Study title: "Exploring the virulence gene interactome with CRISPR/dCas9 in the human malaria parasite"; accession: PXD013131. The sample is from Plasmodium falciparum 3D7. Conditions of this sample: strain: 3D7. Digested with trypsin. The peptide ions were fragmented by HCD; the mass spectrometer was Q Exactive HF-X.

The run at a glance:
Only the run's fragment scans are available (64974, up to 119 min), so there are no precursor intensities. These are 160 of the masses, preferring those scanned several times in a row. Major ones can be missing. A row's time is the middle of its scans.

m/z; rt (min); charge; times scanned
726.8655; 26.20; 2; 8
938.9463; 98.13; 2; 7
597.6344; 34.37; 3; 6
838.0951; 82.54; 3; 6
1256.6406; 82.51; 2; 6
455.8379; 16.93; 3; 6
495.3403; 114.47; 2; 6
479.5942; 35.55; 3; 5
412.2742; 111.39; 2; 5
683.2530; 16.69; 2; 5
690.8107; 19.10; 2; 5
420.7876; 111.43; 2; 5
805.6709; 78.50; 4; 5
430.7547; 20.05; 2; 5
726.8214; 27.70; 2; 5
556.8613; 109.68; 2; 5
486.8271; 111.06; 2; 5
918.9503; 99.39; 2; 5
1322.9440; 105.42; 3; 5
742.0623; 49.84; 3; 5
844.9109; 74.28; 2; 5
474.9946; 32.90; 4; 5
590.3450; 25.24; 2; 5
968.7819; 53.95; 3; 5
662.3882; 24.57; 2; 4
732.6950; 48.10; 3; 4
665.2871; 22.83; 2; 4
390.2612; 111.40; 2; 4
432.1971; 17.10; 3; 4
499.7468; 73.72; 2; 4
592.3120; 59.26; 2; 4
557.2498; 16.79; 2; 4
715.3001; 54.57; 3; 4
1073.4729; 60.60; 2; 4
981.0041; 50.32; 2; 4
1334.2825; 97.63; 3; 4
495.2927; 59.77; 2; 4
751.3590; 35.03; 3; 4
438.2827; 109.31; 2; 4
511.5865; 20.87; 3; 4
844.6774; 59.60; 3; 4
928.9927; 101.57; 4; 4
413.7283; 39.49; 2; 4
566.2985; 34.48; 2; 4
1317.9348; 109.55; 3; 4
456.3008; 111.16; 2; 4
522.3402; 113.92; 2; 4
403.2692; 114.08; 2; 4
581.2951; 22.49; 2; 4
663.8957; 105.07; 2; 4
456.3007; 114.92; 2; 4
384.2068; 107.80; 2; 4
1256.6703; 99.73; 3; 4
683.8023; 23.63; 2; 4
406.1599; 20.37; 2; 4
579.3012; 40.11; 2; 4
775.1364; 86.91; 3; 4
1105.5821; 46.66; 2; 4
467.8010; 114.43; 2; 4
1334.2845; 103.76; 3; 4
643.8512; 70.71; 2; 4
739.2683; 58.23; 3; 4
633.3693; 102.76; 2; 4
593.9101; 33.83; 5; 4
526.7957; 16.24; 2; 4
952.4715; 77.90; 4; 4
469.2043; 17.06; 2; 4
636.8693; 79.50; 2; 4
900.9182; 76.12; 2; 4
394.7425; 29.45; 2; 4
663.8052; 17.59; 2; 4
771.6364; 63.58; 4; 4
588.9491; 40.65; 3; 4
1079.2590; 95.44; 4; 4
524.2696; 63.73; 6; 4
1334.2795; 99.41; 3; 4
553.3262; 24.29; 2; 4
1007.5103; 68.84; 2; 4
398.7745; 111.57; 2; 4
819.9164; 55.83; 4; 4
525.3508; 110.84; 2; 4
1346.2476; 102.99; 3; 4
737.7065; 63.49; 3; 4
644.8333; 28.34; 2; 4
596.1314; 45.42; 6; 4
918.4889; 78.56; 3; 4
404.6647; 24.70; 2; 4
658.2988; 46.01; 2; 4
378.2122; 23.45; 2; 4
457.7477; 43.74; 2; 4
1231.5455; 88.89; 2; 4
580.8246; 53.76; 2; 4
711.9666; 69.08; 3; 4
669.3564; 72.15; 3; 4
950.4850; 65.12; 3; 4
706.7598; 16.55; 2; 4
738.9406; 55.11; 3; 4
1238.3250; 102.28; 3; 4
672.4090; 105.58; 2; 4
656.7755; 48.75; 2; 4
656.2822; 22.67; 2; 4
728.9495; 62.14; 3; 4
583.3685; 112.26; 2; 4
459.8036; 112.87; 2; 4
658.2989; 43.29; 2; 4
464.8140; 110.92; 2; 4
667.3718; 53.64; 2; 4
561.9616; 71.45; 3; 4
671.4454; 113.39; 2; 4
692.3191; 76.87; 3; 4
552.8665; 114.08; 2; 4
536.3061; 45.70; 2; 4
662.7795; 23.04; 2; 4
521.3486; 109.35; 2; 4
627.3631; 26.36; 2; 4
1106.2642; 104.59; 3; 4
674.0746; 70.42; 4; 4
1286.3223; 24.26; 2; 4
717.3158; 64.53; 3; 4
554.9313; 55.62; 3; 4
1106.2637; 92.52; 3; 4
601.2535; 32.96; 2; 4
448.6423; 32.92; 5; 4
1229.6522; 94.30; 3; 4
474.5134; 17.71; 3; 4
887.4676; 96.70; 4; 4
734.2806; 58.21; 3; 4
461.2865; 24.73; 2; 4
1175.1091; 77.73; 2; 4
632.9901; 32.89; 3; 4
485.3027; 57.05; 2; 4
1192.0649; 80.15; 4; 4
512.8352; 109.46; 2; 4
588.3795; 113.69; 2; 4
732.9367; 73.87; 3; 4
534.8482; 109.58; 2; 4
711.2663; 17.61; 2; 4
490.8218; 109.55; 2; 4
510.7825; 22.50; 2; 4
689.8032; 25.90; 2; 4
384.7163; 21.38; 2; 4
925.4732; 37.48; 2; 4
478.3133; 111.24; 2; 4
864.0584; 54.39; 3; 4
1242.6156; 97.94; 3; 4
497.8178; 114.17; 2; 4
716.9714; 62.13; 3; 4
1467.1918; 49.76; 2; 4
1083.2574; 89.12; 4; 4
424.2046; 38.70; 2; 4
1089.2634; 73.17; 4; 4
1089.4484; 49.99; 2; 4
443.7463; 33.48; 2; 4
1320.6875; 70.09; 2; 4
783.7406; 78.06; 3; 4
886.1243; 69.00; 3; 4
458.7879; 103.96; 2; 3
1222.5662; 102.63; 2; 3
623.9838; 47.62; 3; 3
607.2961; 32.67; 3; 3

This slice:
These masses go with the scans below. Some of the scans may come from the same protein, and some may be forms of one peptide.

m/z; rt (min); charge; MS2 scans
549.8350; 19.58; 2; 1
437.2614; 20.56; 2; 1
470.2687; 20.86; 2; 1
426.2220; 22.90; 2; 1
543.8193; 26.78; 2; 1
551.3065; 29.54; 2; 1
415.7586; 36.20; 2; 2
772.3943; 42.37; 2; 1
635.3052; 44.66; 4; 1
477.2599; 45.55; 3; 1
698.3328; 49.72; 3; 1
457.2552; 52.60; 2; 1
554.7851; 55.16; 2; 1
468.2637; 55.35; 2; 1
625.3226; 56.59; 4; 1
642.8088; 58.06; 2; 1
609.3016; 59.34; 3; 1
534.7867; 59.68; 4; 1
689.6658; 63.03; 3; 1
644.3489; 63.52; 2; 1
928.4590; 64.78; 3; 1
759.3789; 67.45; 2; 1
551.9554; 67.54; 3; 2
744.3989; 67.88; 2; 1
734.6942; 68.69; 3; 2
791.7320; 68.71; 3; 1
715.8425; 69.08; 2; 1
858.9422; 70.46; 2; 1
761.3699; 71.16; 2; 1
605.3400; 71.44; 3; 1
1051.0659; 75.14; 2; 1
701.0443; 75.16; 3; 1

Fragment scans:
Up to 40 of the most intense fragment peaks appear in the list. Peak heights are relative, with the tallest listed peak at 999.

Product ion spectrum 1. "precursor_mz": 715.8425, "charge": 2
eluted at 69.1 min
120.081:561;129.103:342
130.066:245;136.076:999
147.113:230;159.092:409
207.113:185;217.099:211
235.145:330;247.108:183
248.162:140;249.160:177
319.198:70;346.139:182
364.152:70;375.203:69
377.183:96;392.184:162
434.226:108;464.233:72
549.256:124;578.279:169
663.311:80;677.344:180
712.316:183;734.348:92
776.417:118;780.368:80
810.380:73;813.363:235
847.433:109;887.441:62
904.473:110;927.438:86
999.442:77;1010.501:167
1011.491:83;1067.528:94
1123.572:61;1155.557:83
Rank 1: FSEYQVVNWMK
Match confidence: near certain
What each peak is:
- 120.08: imm F
- 129.10: y(1)-H2O
- 136.08: imm Y
- 147.11: y(1)
- 159.09: imm W
- 207.11: a(2)
- 217.10: b(2)-H2O
- 346.14: b(3)-H2O
- 364.15: b(3)
- 464.23: y(3)
- 578.28: y(4)
- 677.34: y(5)
- 776.42: y(6)
- 887.44: y(7)-NH3
- 904.47: y(7)
- 1067.53: y(8)

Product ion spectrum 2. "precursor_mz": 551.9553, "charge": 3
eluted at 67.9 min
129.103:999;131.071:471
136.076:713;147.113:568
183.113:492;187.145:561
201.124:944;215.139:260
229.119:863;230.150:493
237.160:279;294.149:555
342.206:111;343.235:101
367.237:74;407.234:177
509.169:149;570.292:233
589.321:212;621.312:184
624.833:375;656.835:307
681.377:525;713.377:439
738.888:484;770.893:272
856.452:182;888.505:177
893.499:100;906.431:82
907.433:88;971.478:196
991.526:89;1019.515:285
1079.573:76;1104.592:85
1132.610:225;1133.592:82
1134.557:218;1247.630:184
Rank 1: LDLAGRDLTEYLM[+15.9949]K
Match confidence: near certain
What each peak is:
- 129.10: y(1)-H2O
- 136.08: imm Y
- 147.11: y(1)
- 187.15: LT-CO internal
- 201.12: a(2)
- 215.14: LT internal
- 229.12: b(2)
- 230.15: y(2)-CH4SO
- 294.15: y(2)
- 342.21: b(3)
- 343.24: y(3)-CH4SO
- 407.23: y(3)
- 570.29: y(4)
- 589.32: y(10)-CH4SO²⁺
- 621.31: y(10)²⁺
- 624.83: y(11)-CH4SO²⁺
- 656.84: y(11)²⁺
- 681.38: y(12)-CH4SO²⁺
- 713.38: y(12)²⁺
- 738.89: y(13)-CH4SO²⁺
- 770.89: y(13)²⁺
- 1247.63: b(11)

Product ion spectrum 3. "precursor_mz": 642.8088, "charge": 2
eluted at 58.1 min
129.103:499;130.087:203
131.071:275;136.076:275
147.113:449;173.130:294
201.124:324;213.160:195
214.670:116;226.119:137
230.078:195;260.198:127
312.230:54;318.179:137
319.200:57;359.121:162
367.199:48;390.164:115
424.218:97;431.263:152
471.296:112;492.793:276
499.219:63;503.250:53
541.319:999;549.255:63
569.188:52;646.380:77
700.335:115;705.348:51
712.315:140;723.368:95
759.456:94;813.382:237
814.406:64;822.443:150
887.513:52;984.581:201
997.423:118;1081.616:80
Rank 1: NDEIIFEGYGK
Match confidence: near certain
What each peak is:
- 129.10: y(1)-H2O
- 130.09: y(1)-NH3
- 136.08: imm Y
- 147.11: y(1)
- 230.08: b(2)
- 359.12: b(3)
- 367.20: y(3)
- 424.22: y(4)
- 700.34: y(6)

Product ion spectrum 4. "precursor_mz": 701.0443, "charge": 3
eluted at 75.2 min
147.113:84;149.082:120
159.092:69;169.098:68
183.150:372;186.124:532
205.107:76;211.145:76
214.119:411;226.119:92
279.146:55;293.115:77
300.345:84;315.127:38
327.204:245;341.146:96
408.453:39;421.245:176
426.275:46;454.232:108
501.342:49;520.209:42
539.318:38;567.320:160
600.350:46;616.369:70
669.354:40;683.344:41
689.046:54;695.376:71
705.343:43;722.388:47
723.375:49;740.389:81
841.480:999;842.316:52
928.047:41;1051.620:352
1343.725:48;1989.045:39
Rank 1: NVIVSSSAYEPIPQDLLQK
Match confidence: near certain
What each peak is:
- 147.11: y(1)
- 183.15: PI-CO internal
- 186.12: a(2)
- 211.15: PI internal
- 214.12: b(2)
- 226.12: PQ internal
- 293.12: YE internal
- 327.20: b(3)
- 341.15: PQD internal
- 421.25: y(7)²⁺
- 426.28: b(4)
- 454.23: IPQD internal
- 501.34: y(4)
- 567.32: PQDLL internal
- 616.37: y(5)
- 669.35: b(7)-H2O
- 695.38: parent-NH3³⁺
- 740.39: b(8)-H2O
- 841.48: y(7)
- 1051.62: y(9)
- 1343.73: y(11)

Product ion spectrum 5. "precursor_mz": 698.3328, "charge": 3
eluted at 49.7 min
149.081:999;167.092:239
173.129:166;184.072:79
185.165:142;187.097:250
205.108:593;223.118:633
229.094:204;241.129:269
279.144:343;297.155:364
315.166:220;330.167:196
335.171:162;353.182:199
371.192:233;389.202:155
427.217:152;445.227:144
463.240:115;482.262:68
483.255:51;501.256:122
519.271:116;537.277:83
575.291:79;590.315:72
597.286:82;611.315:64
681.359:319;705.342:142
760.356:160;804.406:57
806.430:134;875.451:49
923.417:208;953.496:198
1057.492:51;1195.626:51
Rank 1: NNITDKQENIYYDTFSK
Match confidence: very likely
What each peak is:
- 229.09: b(2)
- 482.26: y(4)
- 597.29: y(5)
- 760.36: y(6)
- 923.42: y(7)
- 1057.49: b(9)

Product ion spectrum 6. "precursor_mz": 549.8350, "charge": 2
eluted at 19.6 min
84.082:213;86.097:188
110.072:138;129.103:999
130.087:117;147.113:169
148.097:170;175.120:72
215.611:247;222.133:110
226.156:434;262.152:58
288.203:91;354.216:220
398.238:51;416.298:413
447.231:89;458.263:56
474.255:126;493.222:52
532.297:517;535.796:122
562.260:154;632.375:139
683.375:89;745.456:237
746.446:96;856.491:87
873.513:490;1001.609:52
Rank 1: PKQITDIRK
Match confidence: near certain
What each peak is:
- 84.08: imm K-NH3
- 86.10: imm L/I
- 129.10: y(1)-H2O
- 130.09: y(1)-NH3
- 147.11: y(1)
- 226.16: b(2)
- 354.22: b(3)
- 416.30: y(3)
- 632.38: y(5)
- 683.38: b(6)
- 745.46: y(6)
- 856.49: y(7)-NH3
- 873.51: y(7)
- 1001.61: y(8)

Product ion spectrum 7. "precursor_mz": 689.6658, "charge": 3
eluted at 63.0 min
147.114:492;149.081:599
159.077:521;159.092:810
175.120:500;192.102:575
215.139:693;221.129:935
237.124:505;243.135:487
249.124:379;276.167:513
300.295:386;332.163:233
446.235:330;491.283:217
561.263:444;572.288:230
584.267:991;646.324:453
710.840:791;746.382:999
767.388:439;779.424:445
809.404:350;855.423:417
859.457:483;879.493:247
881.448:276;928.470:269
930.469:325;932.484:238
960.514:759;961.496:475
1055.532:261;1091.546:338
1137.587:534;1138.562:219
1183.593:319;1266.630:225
Rank 1: FGTNNIEEAMTLGKDAAER
Match confidence: near certain
What each peak is:
- 175.12: y(1)
- 446.24: y(4)
- 561.26: y(5)
- 646.32: y(12)²⁺
- 710.84: y(13)²⁺
- 746.38: y(7)
- 767.39: y(14)²⁺
- 859.46: y(8)
- 960.51: y(9)
- 1091.55: y(10)

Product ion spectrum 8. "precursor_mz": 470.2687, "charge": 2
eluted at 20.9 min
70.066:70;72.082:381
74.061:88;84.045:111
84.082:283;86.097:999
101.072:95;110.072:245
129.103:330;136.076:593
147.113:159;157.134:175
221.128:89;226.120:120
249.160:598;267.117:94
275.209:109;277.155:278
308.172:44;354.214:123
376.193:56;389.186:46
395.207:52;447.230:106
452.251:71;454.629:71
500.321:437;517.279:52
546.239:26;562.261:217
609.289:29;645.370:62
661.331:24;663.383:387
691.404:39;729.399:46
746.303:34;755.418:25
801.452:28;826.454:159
Rank 1: IYYPQKK
Match confidence: very likely
What each peak is:
- 70.07: imm P
- 84.05: imm Q-NH3
- 84.08: imm K-NH3
- 86.10: imm L/I
- 101.07: imm Q
- 129.10: y(1)-H2O
- 136.08: imm Y
- 147.11: y(1)
- 226.12: PQ internal
- 249.16: a(2)
- 275.21: y(2)
- 277.16: b(2)
- 354.21: PQK internal
- 389.19: YPQ internal
- 500.32: y(4)
- 517.28: YPQK internal
- 663.38: y(5)
- 826.45: y(6)

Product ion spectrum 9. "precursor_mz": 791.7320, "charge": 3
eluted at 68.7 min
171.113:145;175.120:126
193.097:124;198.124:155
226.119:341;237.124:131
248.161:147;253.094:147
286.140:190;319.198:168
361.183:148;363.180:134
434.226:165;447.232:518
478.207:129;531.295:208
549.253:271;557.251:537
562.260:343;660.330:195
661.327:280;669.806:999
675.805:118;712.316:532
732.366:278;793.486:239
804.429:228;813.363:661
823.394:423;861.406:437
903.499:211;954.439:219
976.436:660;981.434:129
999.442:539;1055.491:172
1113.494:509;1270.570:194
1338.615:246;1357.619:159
Rank 1: KDLYGNIVLSGGTTMYEGIGER
Match confidence: near certain
What each peak is:
- 175.12: y(1)
- 226.12: b(2)-H2O
- 361.18: y(3)
- 531.30: y(5)
- 660.33: y(6)
- 804.43: b(7)
- 823.39: y(7)
- 903.50: b(8)
- 954.44: y(8)
- 1055.49: y(9)
- 1270.57: y(12)
- 1357.62: y(13)

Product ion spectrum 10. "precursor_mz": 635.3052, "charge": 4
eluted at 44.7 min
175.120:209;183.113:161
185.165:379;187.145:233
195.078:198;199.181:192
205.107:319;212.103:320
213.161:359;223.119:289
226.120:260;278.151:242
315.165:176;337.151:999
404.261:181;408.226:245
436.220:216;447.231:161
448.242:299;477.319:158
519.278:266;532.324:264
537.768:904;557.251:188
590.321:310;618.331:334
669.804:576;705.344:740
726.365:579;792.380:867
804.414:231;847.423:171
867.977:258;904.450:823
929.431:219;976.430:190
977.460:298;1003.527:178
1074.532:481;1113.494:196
Rank 1: NPGIM[+15.9949]VGMEEKDAFVGDEAQTKR
Match confidence: toss-up
Next best: NPGIMVGM[+15.9949]EEKDAFVGDEAQTKR (long shot)
Same sequence; the site is what is uncertain.
What each peak is (first sequence):
- 175.12: y(1)
- 195.08: b(2)-NH3
- 212.10: b(2)
- 404.26: y(3)
- 532.32: y(4)
- 847.42: y(7)
- 904.45: y(8)
- 1003.53: y(9)

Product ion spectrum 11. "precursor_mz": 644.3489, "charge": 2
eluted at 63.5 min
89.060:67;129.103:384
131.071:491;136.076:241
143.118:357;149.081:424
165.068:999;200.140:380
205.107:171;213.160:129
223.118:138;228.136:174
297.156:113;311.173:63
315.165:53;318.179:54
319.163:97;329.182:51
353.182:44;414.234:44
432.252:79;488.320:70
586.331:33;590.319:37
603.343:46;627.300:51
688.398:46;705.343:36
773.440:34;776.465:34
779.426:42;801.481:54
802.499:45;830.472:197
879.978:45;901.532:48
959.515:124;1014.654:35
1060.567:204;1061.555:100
Rank 1: NLTEGGIDSLIR
Match confidence: near certain
What each peak is:
- 200.14: a(2)
- 228.14: b(2)
- 311.17: b(3)-H2O
- 329.18: b(3)
- 488.32: y(4)
- 603.34: y(5)
- 773.44: y(7)
- 830.47: y(8)
- 959.52: y(9)
- 1060.57: y(10)

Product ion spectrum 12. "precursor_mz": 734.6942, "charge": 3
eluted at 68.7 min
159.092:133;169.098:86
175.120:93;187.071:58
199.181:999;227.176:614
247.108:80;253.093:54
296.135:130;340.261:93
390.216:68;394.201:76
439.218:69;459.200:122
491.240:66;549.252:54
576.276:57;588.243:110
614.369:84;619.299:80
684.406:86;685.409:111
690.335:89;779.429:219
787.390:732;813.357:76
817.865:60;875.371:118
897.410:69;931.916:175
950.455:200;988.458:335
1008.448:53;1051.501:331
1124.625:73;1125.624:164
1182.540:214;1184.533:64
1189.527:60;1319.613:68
Rank 1: LIILDEADHMTYPAQNAMR
Match confidence: near certain
What each peak is:
- 169.10: PA internal
- 175.12: y(1)
- 187.07: AD internal
- 199.18: a(2)
- 227.18: b(2)
- 253.09: DH internal
- 340.26: b(3)
- 394.20: y(7)²⁺
- 491.24: y(4)
- 619.30: y(5)
- 690.34: y(6)
- 787.39: y(7)
- 817.87: y(14)²⁺
- 875.37: y(15)²⁺
- 931.92: y(16)²⁺
- 950.46: y(8)
- 988.46: y(17)²⁺
- 1051.50: y(9)
- 1182.54: y(10)
- 1319.61: y(11)

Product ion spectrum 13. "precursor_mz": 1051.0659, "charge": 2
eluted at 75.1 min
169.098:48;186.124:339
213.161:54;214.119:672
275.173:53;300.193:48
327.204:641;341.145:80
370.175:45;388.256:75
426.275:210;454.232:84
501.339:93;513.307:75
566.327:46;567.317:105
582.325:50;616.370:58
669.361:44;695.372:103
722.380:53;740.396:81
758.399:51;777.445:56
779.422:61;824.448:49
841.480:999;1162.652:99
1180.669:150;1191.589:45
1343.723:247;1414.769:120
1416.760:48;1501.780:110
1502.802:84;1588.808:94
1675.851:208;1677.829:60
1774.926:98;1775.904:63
The same neutral mass as scan 4, in a different charge state and at about the same time. Recurring here: scan 4's b(2), b(3), b(4), y(4), y(5), y(7) and y(11).
Rank 1: NVIVSSSAYEPIPQDLLQK
Match confidence: near certain
What each peak is:
- 186.12: a(2)
- 213.16: VI internal
- 214.12: b(2)
- 275.17: y(2)
- 300.19: IVS internal
- 327.20: b(3)
- 341.15: PQD internal
- 388.26: y(3)
- 426.28: b(4)
- 454.23: IPQD internal
- 501.34: y(4)
- 513.31: b(5)
- 567.32: PQDLL internal
- 582.33: b(6)-H2O
- 616.37: y(5)
- 669.36: b(7)-H2O
- 695.37: PQDLLQ internal
- 740.40: b(8)-H2O
- 758.40: b(8)
- 824.45: y(7)-NH3
- 841.48: y(7)
- 1162.65: y(10)-H2O
- 1180.67: y(10)
- 1343.72: y(11)
- 1414.77: y(12)
- 1501.78: y(13)
- 1588.81: y(14)
- 1675.85: y(15)
- 1774.93: y(16)

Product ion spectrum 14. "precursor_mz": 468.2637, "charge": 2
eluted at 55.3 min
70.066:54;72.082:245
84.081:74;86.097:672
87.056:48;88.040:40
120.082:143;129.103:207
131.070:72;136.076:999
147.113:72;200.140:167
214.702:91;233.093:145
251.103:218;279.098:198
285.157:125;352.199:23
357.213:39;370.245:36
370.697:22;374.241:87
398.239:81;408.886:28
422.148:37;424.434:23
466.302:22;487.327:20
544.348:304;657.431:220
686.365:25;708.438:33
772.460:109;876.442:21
Rank 1: YDIGLNIK
Match confidence: near certain
What each peak is:
- 84.08: imm K-NH3
- 86.10: imm L/I
- 87.06: imm N
- 88.04: imm D
- 129.10: y(1)-H2O
- 136.08: imm Y
- 147.11: y(1)
- 251.10: a(2)
- 279.10: b(2)
- 285.16: GLN internal
- 357.21: y(3)-NH3
- 374.24: y(3)
- 398.24: IGLN internal
- 487.33: y(4)
- 544.35: y(5)
- 657.43: y(6)
- 772.46: y(7)

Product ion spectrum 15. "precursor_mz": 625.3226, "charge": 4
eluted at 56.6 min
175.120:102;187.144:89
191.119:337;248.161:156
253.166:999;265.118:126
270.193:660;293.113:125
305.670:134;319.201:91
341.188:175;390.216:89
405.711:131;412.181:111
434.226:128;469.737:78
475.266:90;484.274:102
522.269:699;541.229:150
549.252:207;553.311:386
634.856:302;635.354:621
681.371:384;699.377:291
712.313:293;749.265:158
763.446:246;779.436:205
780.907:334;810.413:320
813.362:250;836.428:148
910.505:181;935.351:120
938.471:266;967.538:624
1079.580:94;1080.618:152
Rank 1: unassigned

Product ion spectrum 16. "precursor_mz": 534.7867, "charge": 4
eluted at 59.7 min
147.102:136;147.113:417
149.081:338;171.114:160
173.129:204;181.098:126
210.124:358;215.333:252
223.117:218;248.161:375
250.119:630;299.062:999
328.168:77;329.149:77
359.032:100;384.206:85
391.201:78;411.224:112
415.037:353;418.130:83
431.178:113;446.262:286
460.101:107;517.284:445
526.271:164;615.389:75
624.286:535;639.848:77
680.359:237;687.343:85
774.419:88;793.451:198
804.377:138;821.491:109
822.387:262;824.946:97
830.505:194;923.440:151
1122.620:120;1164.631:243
Rank 1: NYIPTFVHPEHSVQNLLK
Match confidence: very likely
What each peak is:
- 147.11: y(1)
- 250.12: a(2)
- 384.21: FVH internal
- 391.20: b(3)
- 526.27: b(9)-H2O²⁺
- 615.39: y(5)
- 774.42: y(13)²⁺
- 824.95: y(14)²⁺
- 1164.63: y(10)

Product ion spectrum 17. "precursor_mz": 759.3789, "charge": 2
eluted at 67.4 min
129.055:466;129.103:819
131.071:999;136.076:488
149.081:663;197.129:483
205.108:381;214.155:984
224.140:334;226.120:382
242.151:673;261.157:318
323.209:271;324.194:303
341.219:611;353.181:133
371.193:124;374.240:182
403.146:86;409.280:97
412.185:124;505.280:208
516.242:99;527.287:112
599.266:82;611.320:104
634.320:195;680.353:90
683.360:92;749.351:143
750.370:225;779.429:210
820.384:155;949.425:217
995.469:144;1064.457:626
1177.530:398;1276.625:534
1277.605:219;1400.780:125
Rank 1: QLVIDEADEMLNK
Match confidence: near certain
What each peak is:
- 129.10: y(1)-H2O
- 214.16: a(2)
- 224.14: b(2)-H2O
- 242.15: b(2)
- 261.16: y(2)
- 323.21: b(3)-H2O
- 324.19: b(3)-NH3
- 341.22: b(3)
- 374.24: y(3)
- 505.28: y(4)
- 634.32: y(5)
- 680.35: b(6)-H2O
- 749.35: y(6)
- 750.37: parent-H2O²⁺
- 820.38: y(7)
- 949.43: y(8)
- 995.47: b(9)-H2O
- 1064.46: y(9)
- 1177.53: y(10)
- 1276.63: y(11)

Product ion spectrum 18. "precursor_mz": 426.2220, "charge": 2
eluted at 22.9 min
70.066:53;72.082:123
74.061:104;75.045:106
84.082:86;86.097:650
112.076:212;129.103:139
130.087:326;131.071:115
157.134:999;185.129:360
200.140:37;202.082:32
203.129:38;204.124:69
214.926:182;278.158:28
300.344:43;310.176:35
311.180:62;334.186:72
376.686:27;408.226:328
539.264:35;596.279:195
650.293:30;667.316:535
Rank 1: ALAGNYSR
Match confidence: very likely
What each peak is:
- 86.10: imm L/I
- 157.13: a(2)
- 185.13: b(2)
- 539.26: y(4)
- 596.28: y(5)
- 650.29: y(6)-NH3
- 667.32: y(6)

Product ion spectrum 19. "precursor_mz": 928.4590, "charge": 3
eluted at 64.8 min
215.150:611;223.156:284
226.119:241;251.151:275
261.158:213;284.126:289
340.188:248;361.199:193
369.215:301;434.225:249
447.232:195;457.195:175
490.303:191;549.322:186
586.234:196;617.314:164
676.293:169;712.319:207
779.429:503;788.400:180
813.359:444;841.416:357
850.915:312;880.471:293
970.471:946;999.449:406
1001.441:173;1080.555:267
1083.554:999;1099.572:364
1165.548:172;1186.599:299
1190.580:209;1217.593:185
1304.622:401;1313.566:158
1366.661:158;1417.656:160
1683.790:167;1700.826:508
Rank 1: HIQGIYEEIPEGLSNSVENHYLNK
Match confidence: very likely
What each peak is:
- 223.16: a(2)
- 251.15: b(2)
- 261.16: y(2)
- 284.13: PEG internal
- 340.19: EIP internal
- 361.20: b(3)-H2O
- 549.32: b(5)
- 788.40: y(6)
- 841.42: b(7)
- 850.92: y(15)²⁺
- 970.47: b(8)
- 1083.55: b(9)
- 1165.55: y(20)-H2O²⁺
- 1217.59: y(10)
- 1304.62: y(11)
- 1366.66: b(12)
- 1683.79: y(15)-NH3
- 1700.83: y(15)

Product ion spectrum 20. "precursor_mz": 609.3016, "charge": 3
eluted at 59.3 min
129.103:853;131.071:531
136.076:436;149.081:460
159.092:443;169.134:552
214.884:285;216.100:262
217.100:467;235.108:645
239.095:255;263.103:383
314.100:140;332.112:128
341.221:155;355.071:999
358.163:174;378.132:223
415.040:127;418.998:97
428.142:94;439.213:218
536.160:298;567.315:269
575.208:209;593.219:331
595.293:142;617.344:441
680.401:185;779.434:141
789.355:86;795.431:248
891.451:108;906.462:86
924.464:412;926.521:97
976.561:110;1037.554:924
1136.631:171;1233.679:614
Rank 1: FDDTNPVLEDIKYEK
Match confidence: near certain
What each peak is:
- 129.10: y(1)-H2O
- 136.08: imm Y
- 216.10: TN internal
- 235.11: a(2)
- 263.10: b(2)
- 314.10: DDT-H2O internal
- 332.11: DDT internal
- 358.16: LED internal
- 378.13: b(3)
- 567.32: y(4)
- 575.21: b(5)-H2O
- 593.22: b(5)
- 617.34: y(10)²⁺
- 680.40: y(5)
- 789.36: b(7)
- 795.43: y(6)
- 906.46: y(7)-H2O
- 924.46: y(7)
- 1037.55: y(8)
- 1136.63: y(9)
- 1233.68: y(10)

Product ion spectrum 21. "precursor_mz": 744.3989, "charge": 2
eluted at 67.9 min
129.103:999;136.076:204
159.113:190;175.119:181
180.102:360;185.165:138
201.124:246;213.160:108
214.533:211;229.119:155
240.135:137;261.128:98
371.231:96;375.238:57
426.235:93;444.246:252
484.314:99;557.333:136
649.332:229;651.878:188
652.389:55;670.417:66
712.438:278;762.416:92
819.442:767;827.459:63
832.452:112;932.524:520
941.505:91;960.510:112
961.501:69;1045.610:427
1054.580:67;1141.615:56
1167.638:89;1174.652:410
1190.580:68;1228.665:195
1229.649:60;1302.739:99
Rank 1: DIANLQEQVTSLR as its M+1 isotope
Match confidence: likely
What each peak is:
- 175.12: y(1)
- 201.12: a(2)
- 229.12: b(2)
- 375.24: y(3)
- 557.33: y(5)-H2O
- 832.45: y(7)
- 960.51: y(8)

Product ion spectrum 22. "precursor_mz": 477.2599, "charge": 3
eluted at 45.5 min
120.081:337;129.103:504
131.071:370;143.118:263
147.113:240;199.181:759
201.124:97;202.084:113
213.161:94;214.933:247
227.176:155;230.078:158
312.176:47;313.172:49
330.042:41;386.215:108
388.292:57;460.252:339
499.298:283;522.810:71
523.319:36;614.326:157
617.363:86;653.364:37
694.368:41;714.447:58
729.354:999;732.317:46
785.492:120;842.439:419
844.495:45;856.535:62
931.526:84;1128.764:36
Rank 1: NDGVLSNLNDKLK
Match confidence: very likely
What each peak is:
- 129.10: y(1)-H2O
- 147.11: y(1)
- 202.08: a(2)
- 230.08: b(2)
- 388.29: y(3)
- 522.81: y(9)²⁺
- 617.36: y(5)
- 844.50: y(7)
- 931.53: y(8)

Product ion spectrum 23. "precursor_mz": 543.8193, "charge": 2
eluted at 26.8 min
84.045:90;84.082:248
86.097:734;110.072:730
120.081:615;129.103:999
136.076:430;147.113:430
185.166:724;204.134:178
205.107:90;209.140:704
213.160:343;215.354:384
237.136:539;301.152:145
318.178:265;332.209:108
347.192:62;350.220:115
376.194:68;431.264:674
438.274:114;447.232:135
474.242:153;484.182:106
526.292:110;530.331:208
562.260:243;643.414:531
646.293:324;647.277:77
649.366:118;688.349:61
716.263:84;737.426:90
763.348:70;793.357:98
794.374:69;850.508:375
Rank 1: HVILADYKK
Match confidence: toss-up
What each peak is:
- 84.08: imm K-NH3
- 86.10: imm L/I
- 110.07: imm H
- 129.10: y(1)-H2O
- 136.08: imm Y
- 147.11: y(1)
- 209.14: a(2)
- 237.14: b(2)
- 332.21: b(3)-H2O
- 350.22: b(3)
- 438.27: y(3)
- 649.37: b(6)
- 737.43: y(6)
- 850.51: y(7)

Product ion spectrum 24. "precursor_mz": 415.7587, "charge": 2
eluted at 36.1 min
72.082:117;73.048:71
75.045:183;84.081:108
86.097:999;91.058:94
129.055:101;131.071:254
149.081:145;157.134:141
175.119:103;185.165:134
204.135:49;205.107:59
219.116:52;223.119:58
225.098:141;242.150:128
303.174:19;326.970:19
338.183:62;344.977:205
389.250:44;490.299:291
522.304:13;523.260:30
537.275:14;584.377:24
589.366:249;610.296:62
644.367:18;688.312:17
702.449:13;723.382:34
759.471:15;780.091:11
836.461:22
Rank 1: AGIVTTLR
Match confidence: near certain
What each peak is:
- 72.08: imm V
- 86.10: imm L/I
- 175.12: y(1)
- 242.15: b(3)
- 389.25: y(3)
- 490.30: y(4)
- 589.37: y(5)
- 702.45: y(6)
- 759.47: y(7)

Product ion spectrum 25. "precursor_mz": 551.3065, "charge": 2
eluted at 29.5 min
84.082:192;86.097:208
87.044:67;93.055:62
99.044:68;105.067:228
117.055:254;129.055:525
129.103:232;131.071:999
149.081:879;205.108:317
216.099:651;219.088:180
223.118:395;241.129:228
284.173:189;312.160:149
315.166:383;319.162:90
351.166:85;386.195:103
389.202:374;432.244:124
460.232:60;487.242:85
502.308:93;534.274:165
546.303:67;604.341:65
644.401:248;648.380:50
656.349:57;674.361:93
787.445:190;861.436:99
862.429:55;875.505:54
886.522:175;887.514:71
Rank 1: SQVLQYVHK
Match confidence: near certain
What each peak is:
- 84.08: imm K-NH3
- 86.10: imm L/I
- 129.10: y(1)-H2O
- 216.10: b(2)
- 284.17: y(2)
- 315.17: b(3)
- 546.30: y(4)
- 674.36: y(5)
- 787.45: y(6)
- 886.52: y(7)

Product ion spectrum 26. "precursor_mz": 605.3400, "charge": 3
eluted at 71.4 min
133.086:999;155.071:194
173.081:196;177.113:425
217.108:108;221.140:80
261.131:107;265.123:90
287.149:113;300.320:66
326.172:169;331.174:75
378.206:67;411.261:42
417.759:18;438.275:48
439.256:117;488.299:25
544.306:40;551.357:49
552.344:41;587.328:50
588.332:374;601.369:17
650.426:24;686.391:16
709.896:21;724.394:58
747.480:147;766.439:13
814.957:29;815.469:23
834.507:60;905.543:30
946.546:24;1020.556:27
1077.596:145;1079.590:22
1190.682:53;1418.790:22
Rank 1: ANPIDILGDASPVLYKK
Match confidence: near certain
What each peak is:
- 417.76: y(7)²⁺
- 438.28: y(3)
- 551.36: y(4)
- 587.33: y(11)-NH3²⁺
- 650.43: y(5)
- 709.90: y(13)²⁺
- 747.48: y(6)
- 766.44: y(14)²⁺
- 814.96: y(15)²⁺
- 834.51: y(7)
- 905.54: y(8)
- 1020.56: y(9)
- 1077.60: y(10)
- 1190.68: y(11)
- 1418.79: y(13)

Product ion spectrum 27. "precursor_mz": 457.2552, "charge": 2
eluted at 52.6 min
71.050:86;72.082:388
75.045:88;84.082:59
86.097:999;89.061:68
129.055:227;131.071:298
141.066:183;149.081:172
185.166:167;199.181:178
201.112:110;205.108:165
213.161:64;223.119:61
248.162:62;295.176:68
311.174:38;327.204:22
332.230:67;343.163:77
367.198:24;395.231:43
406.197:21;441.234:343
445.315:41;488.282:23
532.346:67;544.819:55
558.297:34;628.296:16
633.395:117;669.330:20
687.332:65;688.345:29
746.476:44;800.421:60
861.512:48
Rank 1: ILEYFTK
Match confidence: near certain
What each peak is:
- 84.08: imm K-NH3
- 86.10: imm L/I
- 199.18: a(2)
- 248.16: y(2)
- 395.23: y(3)
- 406.20: LEY internal
- 558.30: y(4)
- 669.33: y(5)-H2O
- 687.33: y(5)
- 800.42: y(6)

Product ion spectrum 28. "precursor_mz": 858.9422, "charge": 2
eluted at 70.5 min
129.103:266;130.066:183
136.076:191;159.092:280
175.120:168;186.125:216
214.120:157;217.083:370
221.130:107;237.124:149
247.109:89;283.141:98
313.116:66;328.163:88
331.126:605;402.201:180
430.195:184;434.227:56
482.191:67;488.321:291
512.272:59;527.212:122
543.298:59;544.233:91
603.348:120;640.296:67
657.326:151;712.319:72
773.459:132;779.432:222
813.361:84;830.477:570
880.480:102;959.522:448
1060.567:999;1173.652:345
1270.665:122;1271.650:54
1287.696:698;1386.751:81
Compared with scan 11, the neutral mass is about 429.19 Da heavier. The peaks in common include scan 11's y(4), y(5), y(8), y(9) and y(10). Shifted by that mass: that scan's b(2) to 657.33 (b(6) here).
Rank 1: SENVNLTEGGIDSLIR
Match confidence: near certain
What each peak is:
- 175.12: y(1)
- 186.13: NV-CO internal
- 214.12: NV internal
- 217.08: b(2)
- 313.12: b(3)-H2O
- 328.16: NVN internal
- 331.13: b(3)
- 402.20: a(4)
- 430.20: b(4)
- 488.32: y(4)
- 527.21: b(5)-NH3
- 544.23: b(5)
- 603.35: y(5)
- 640.30: b(6)-NH3
- 657.33: b(6)
- 773.46: y(7)
- 830.48: y(8)
- 959.52: y(9)
- 1060.57: y(10)
- 1173.65: y(11)
- 1270.67: y(12)-NH3
- 1287.70: y(12)

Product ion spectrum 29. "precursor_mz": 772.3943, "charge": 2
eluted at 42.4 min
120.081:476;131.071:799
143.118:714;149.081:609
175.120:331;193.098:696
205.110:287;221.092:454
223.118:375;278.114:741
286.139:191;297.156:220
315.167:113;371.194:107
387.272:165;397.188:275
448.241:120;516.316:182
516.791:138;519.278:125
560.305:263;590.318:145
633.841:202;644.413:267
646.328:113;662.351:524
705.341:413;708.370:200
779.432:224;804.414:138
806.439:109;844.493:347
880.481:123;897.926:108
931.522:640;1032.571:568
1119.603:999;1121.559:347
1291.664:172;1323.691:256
Rank 1: GYGFSTSAEKEIVR
Match confidence: near certain
What each peak is:
- 120.08: imm F
- 175.12: y(1)
- 193.10: a(2)
- 221.09: b(2)
- 278.11: b(3)
- 387.27: y(3)
- 516.32: y(4)
- 516.79: y(9)²⁺
- 560.31: y(10)²⁺
- 633.84: y(11)²⁺
- 644.41: y(5)
- 662.35: y(12)²⁺
- 844.49: y(7)
- 931.52: y(8)
- 1032.57: y(9)
- 1119.60: y(10)
- 1323.69: y(12)

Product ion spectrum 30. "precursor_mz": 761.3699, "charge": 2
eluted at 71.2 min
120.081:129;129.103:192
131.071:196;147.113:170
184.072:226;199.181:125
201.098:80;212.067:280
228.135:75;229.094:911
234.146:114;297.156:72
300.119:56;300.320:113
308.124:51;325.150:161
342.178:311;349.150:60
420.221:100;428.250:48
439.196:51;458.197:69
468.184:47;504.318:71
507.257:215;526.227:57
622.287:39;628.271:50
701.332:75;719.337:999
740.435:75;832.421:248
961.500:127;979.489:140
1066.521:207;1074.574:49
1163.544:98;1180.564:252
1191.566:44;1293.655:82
Rank 1: NNLNSFLPDSWSK
Match confidence: near certain
What each peak is:
- 120.08: imm F
- 129.10: y(1)-H2O
- 147.11: y(1)
- 201.10: a(2)
- 212.07: b(2)-NH3
- 228.14: NL internal
- 229.09: b(2)
- 234.15: y(2)
- 300.12: PDS internal
- 325.15: b(3)-NH3
- 342.18: b(3)
- 349.15: NSF internal
- 420.22: y(3)
- 439.20: b(4)-NH3
- 507.26: y(4)
- 526.23: b(5)-NH3
- 622.29: y(5)
- 701.33: y(6)-H2O
- 719.34: y(6)
- 832.42: y(7)
- 979.49: y(8)
- 1066.52: y(9)
- 1163.54: y(10)-NH3
- 1180.56: y(10)
- 1293.66: y(11)

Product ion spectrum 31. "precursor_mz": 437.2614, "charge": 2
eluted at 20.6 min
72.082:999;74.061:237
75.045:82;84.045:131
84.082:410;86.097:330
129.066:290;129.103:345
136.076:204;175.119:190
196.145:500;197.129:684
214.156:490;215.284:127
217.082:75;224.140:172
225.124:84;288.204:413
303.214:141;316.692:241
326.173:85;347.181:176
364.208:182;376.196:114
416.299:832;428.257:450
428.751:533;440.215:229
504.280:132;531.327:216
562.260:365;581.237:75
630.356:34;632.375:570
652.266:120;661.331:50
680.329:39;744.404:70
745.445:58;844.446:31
Rank 1: QITDIRK
Match confidence: near certain
What each peak is:
- 74.06: imm T
- 84.05: imm Q-NH3
- 84.08: imm K-NH3
- 86.10: imm L/I
- 129.10: y(1)-H2O
- 214.16: a(2)
- 217.08: TD internal
- 224.14: b(2)-H2O
- 225.12: b(2)-NH3
- 303.21: y(2)
- 316.69: y(5)²⁺
- 326.17: b(3)-NH3
- 364.21: b(6)²⁺
- 416.30: y(3)
- 428.26: parent-H2O²⁺
- 428.75: parent-NH3²⁺
- 440.22: b(4)-H2O
- 531.33: y(4)
- 632.38: y(5)

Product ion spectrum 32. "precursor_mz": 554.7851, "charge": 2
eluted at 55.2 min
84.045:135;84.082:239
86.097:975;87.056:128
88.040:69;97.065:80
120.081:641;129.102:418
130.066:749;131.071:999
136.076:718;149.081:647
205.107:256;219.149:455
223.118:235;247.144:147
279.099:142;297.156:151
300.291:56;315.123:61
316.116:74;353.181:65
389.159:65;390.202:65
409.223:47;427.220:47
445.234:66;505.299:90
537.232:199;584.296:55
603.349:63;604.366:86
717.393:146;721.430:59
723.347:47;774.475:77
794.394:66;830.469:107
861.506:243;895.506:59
Rank 1: YDINSIVER
Match confidence: toss-up
What each peak is:
- 84.05: imm E-H2O
- 86.10: imm L/I
- 87.06: imm N
- 88.04: imm D
- 136.08: imm Y
- 279.10: b(2)
- 603.35: y(5)
- 717.39: y(6)
- 830.47: y(7)

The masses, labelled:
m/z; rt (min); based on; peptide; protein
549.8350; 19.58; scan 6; PKQITDIRK; 60S ribosomal protein L38 (Q8II62)
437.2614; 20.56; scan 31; QITDIRK; 60S ribosomal protein L38 (Q8II62)
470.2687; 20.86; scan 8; IYYPQKK; 60S ribosomal protein L38 (Q8II62)
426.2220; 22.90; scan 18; ALAGNYSR; Succinyl-CoA ligase, putative (Q8IL89)
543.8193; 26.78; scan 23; HVILADYKK (uncertain); Acyl-CoA synthetase (Q8I535), if the peptide is right
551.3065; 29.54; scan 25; SQVLQYVHK; DNA replication licensing factor MCM2 (Q8ILR7)
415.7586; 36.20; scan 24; AGIVTTLR; DNA replication licensing factor MCM2 (Q8ILR7)
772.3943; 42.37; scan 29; GYGFSTSAEKEIVR; ACT1
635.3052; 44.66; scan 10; NPGIM[+15.9949]VGMEEKDAFVGDEAQTKR (site uncertain); ACT1
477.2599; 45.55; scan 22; NDGVLSNLNDKLK; Succinyl-CoA ligase, putative (Q8IL89)
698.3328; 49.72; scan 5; NNITDKQENIYYDTFSK; Succinyl-CoA ligase, putative (Q8IL89)
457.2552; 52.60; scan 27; ILEYFTK; Replication factor C subunit 3, putative (Q8IKK4)
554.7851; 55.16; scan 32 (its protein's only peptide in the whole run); YDINSIVER (uncertain); DNA-directed DNA polymerase (C6KTD8), if the peptide is right (rests on one peptide)
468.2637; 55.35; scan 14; YDIGLNIK; DNA replication licensing factor MCM2 (Q8ILR7)
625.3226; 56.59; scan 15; unlabelled; -
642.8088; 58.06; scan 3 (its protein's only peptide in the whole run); NDEIIFEGYGK; Uncharacterized protein (A0A5K1K8Z2) (rests on one peptide)
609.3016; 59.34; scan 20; FDDTNPVLEDIKYEK; glutamate--tRNA ligase (Q8IDK7)
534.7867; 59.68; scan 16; NYIPTFVHPEHSVQNLLK; Succinyl-CoA ligase, putative (Q8IL89)
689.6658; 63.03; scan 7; FGTNNIEEAMTLGKDAAER; DNA polymerase (Q7KQL4)
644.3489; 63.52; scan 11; NLTEGGIDSLIR; Replication factor C subunit 3, putative (Q8IKK4)
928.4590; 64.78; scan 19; HIQGIYEEIPEGLSNSVENHYLNK; Succinyl-CoA ligase, putative (Q8IL89)
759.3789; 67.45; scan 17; QLVIDEADEMLNK; RNA helicase (Q8IFN9)
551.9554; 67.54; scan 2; LDLAGRDLTEYLM[+15.9949]K; ACT1
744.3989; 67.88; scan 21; DIANLQEQVTSLR as its M+1 isotope (uncertain); DNA polymerase (Q7KQL4), if the peptide is right
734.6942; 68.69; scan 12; LIILDEADHMTYPAQNAMR; Replication factor C subunit 3, putative (Q8IKK4)
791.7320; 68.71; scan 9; KDLYGNIVLSGGTTMYEGIGER; ACT1
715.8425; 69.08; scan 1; FSEYQVVNWMK; DNA replication licensing factor MCM2 (Q8ILR7)
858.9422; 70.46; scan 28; SENVNLTEGGIDSLIR; Replication factor C subunit 3, putative (Q8IKK4)
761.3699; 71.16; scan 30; NNLNSFLPDSWSK; Succinyl-CoA ligase, putative (Q8IL89)
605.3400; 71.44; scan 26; ANPIDILGDASPVLYKK; Succinyl-CoA ligase, putative (Q8IL89)
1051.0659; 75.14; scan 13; NVIVSSSAYEPIPQDLLQK; DNA replication licensing factor MCM2 (Q8ILR7)
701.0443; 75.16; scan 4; NVIVSSSAYEPIPQDLLQK; DNA replication licensing factor MCM2 (Q8ILR7)

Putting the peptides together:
- Scans 1, 4, 13, 14, 24 and 25: 5 peptides of DNA replication licensing factor MCM2 (PF3D7_1417800, Q8ILR7). These scans cover residues 436-443, 567-575, 651-658, 742-760 and 935-945 of its 971 residues.
- Scans 2, 9, 10 and 29: 4 peptides of Actin-1 (ACT1, Q8I4X0). These scans cover residues 41-63, 179-192, 198-211 and 292-313 of its 376 residues.
- Scans 5, 16, 18, 19, 22, 26 and 30: 7 peptides of Succinyl-CoA ligase, putative (PF3D7_1437700, Q8IL89). These scans cover residues 355-397, 464-481, 488-511, 705-712 and 766-782 of its 973 residues.
- Scans 6, 8 and 31: 3 peptides of 60S ribosomal protein L38 (PF3D7_1130100, Q8II62). These scans cover residues 2-10 and 74-80 of its 87 residues.
- Scans 11, 12, 27 and 28: 4 peptides of Replication factor C subunit 3, putative (PF3D7_1463200, Q8IKK4). These scans cover residues 117-135, 188-203 and 248-254 of its 344 residues.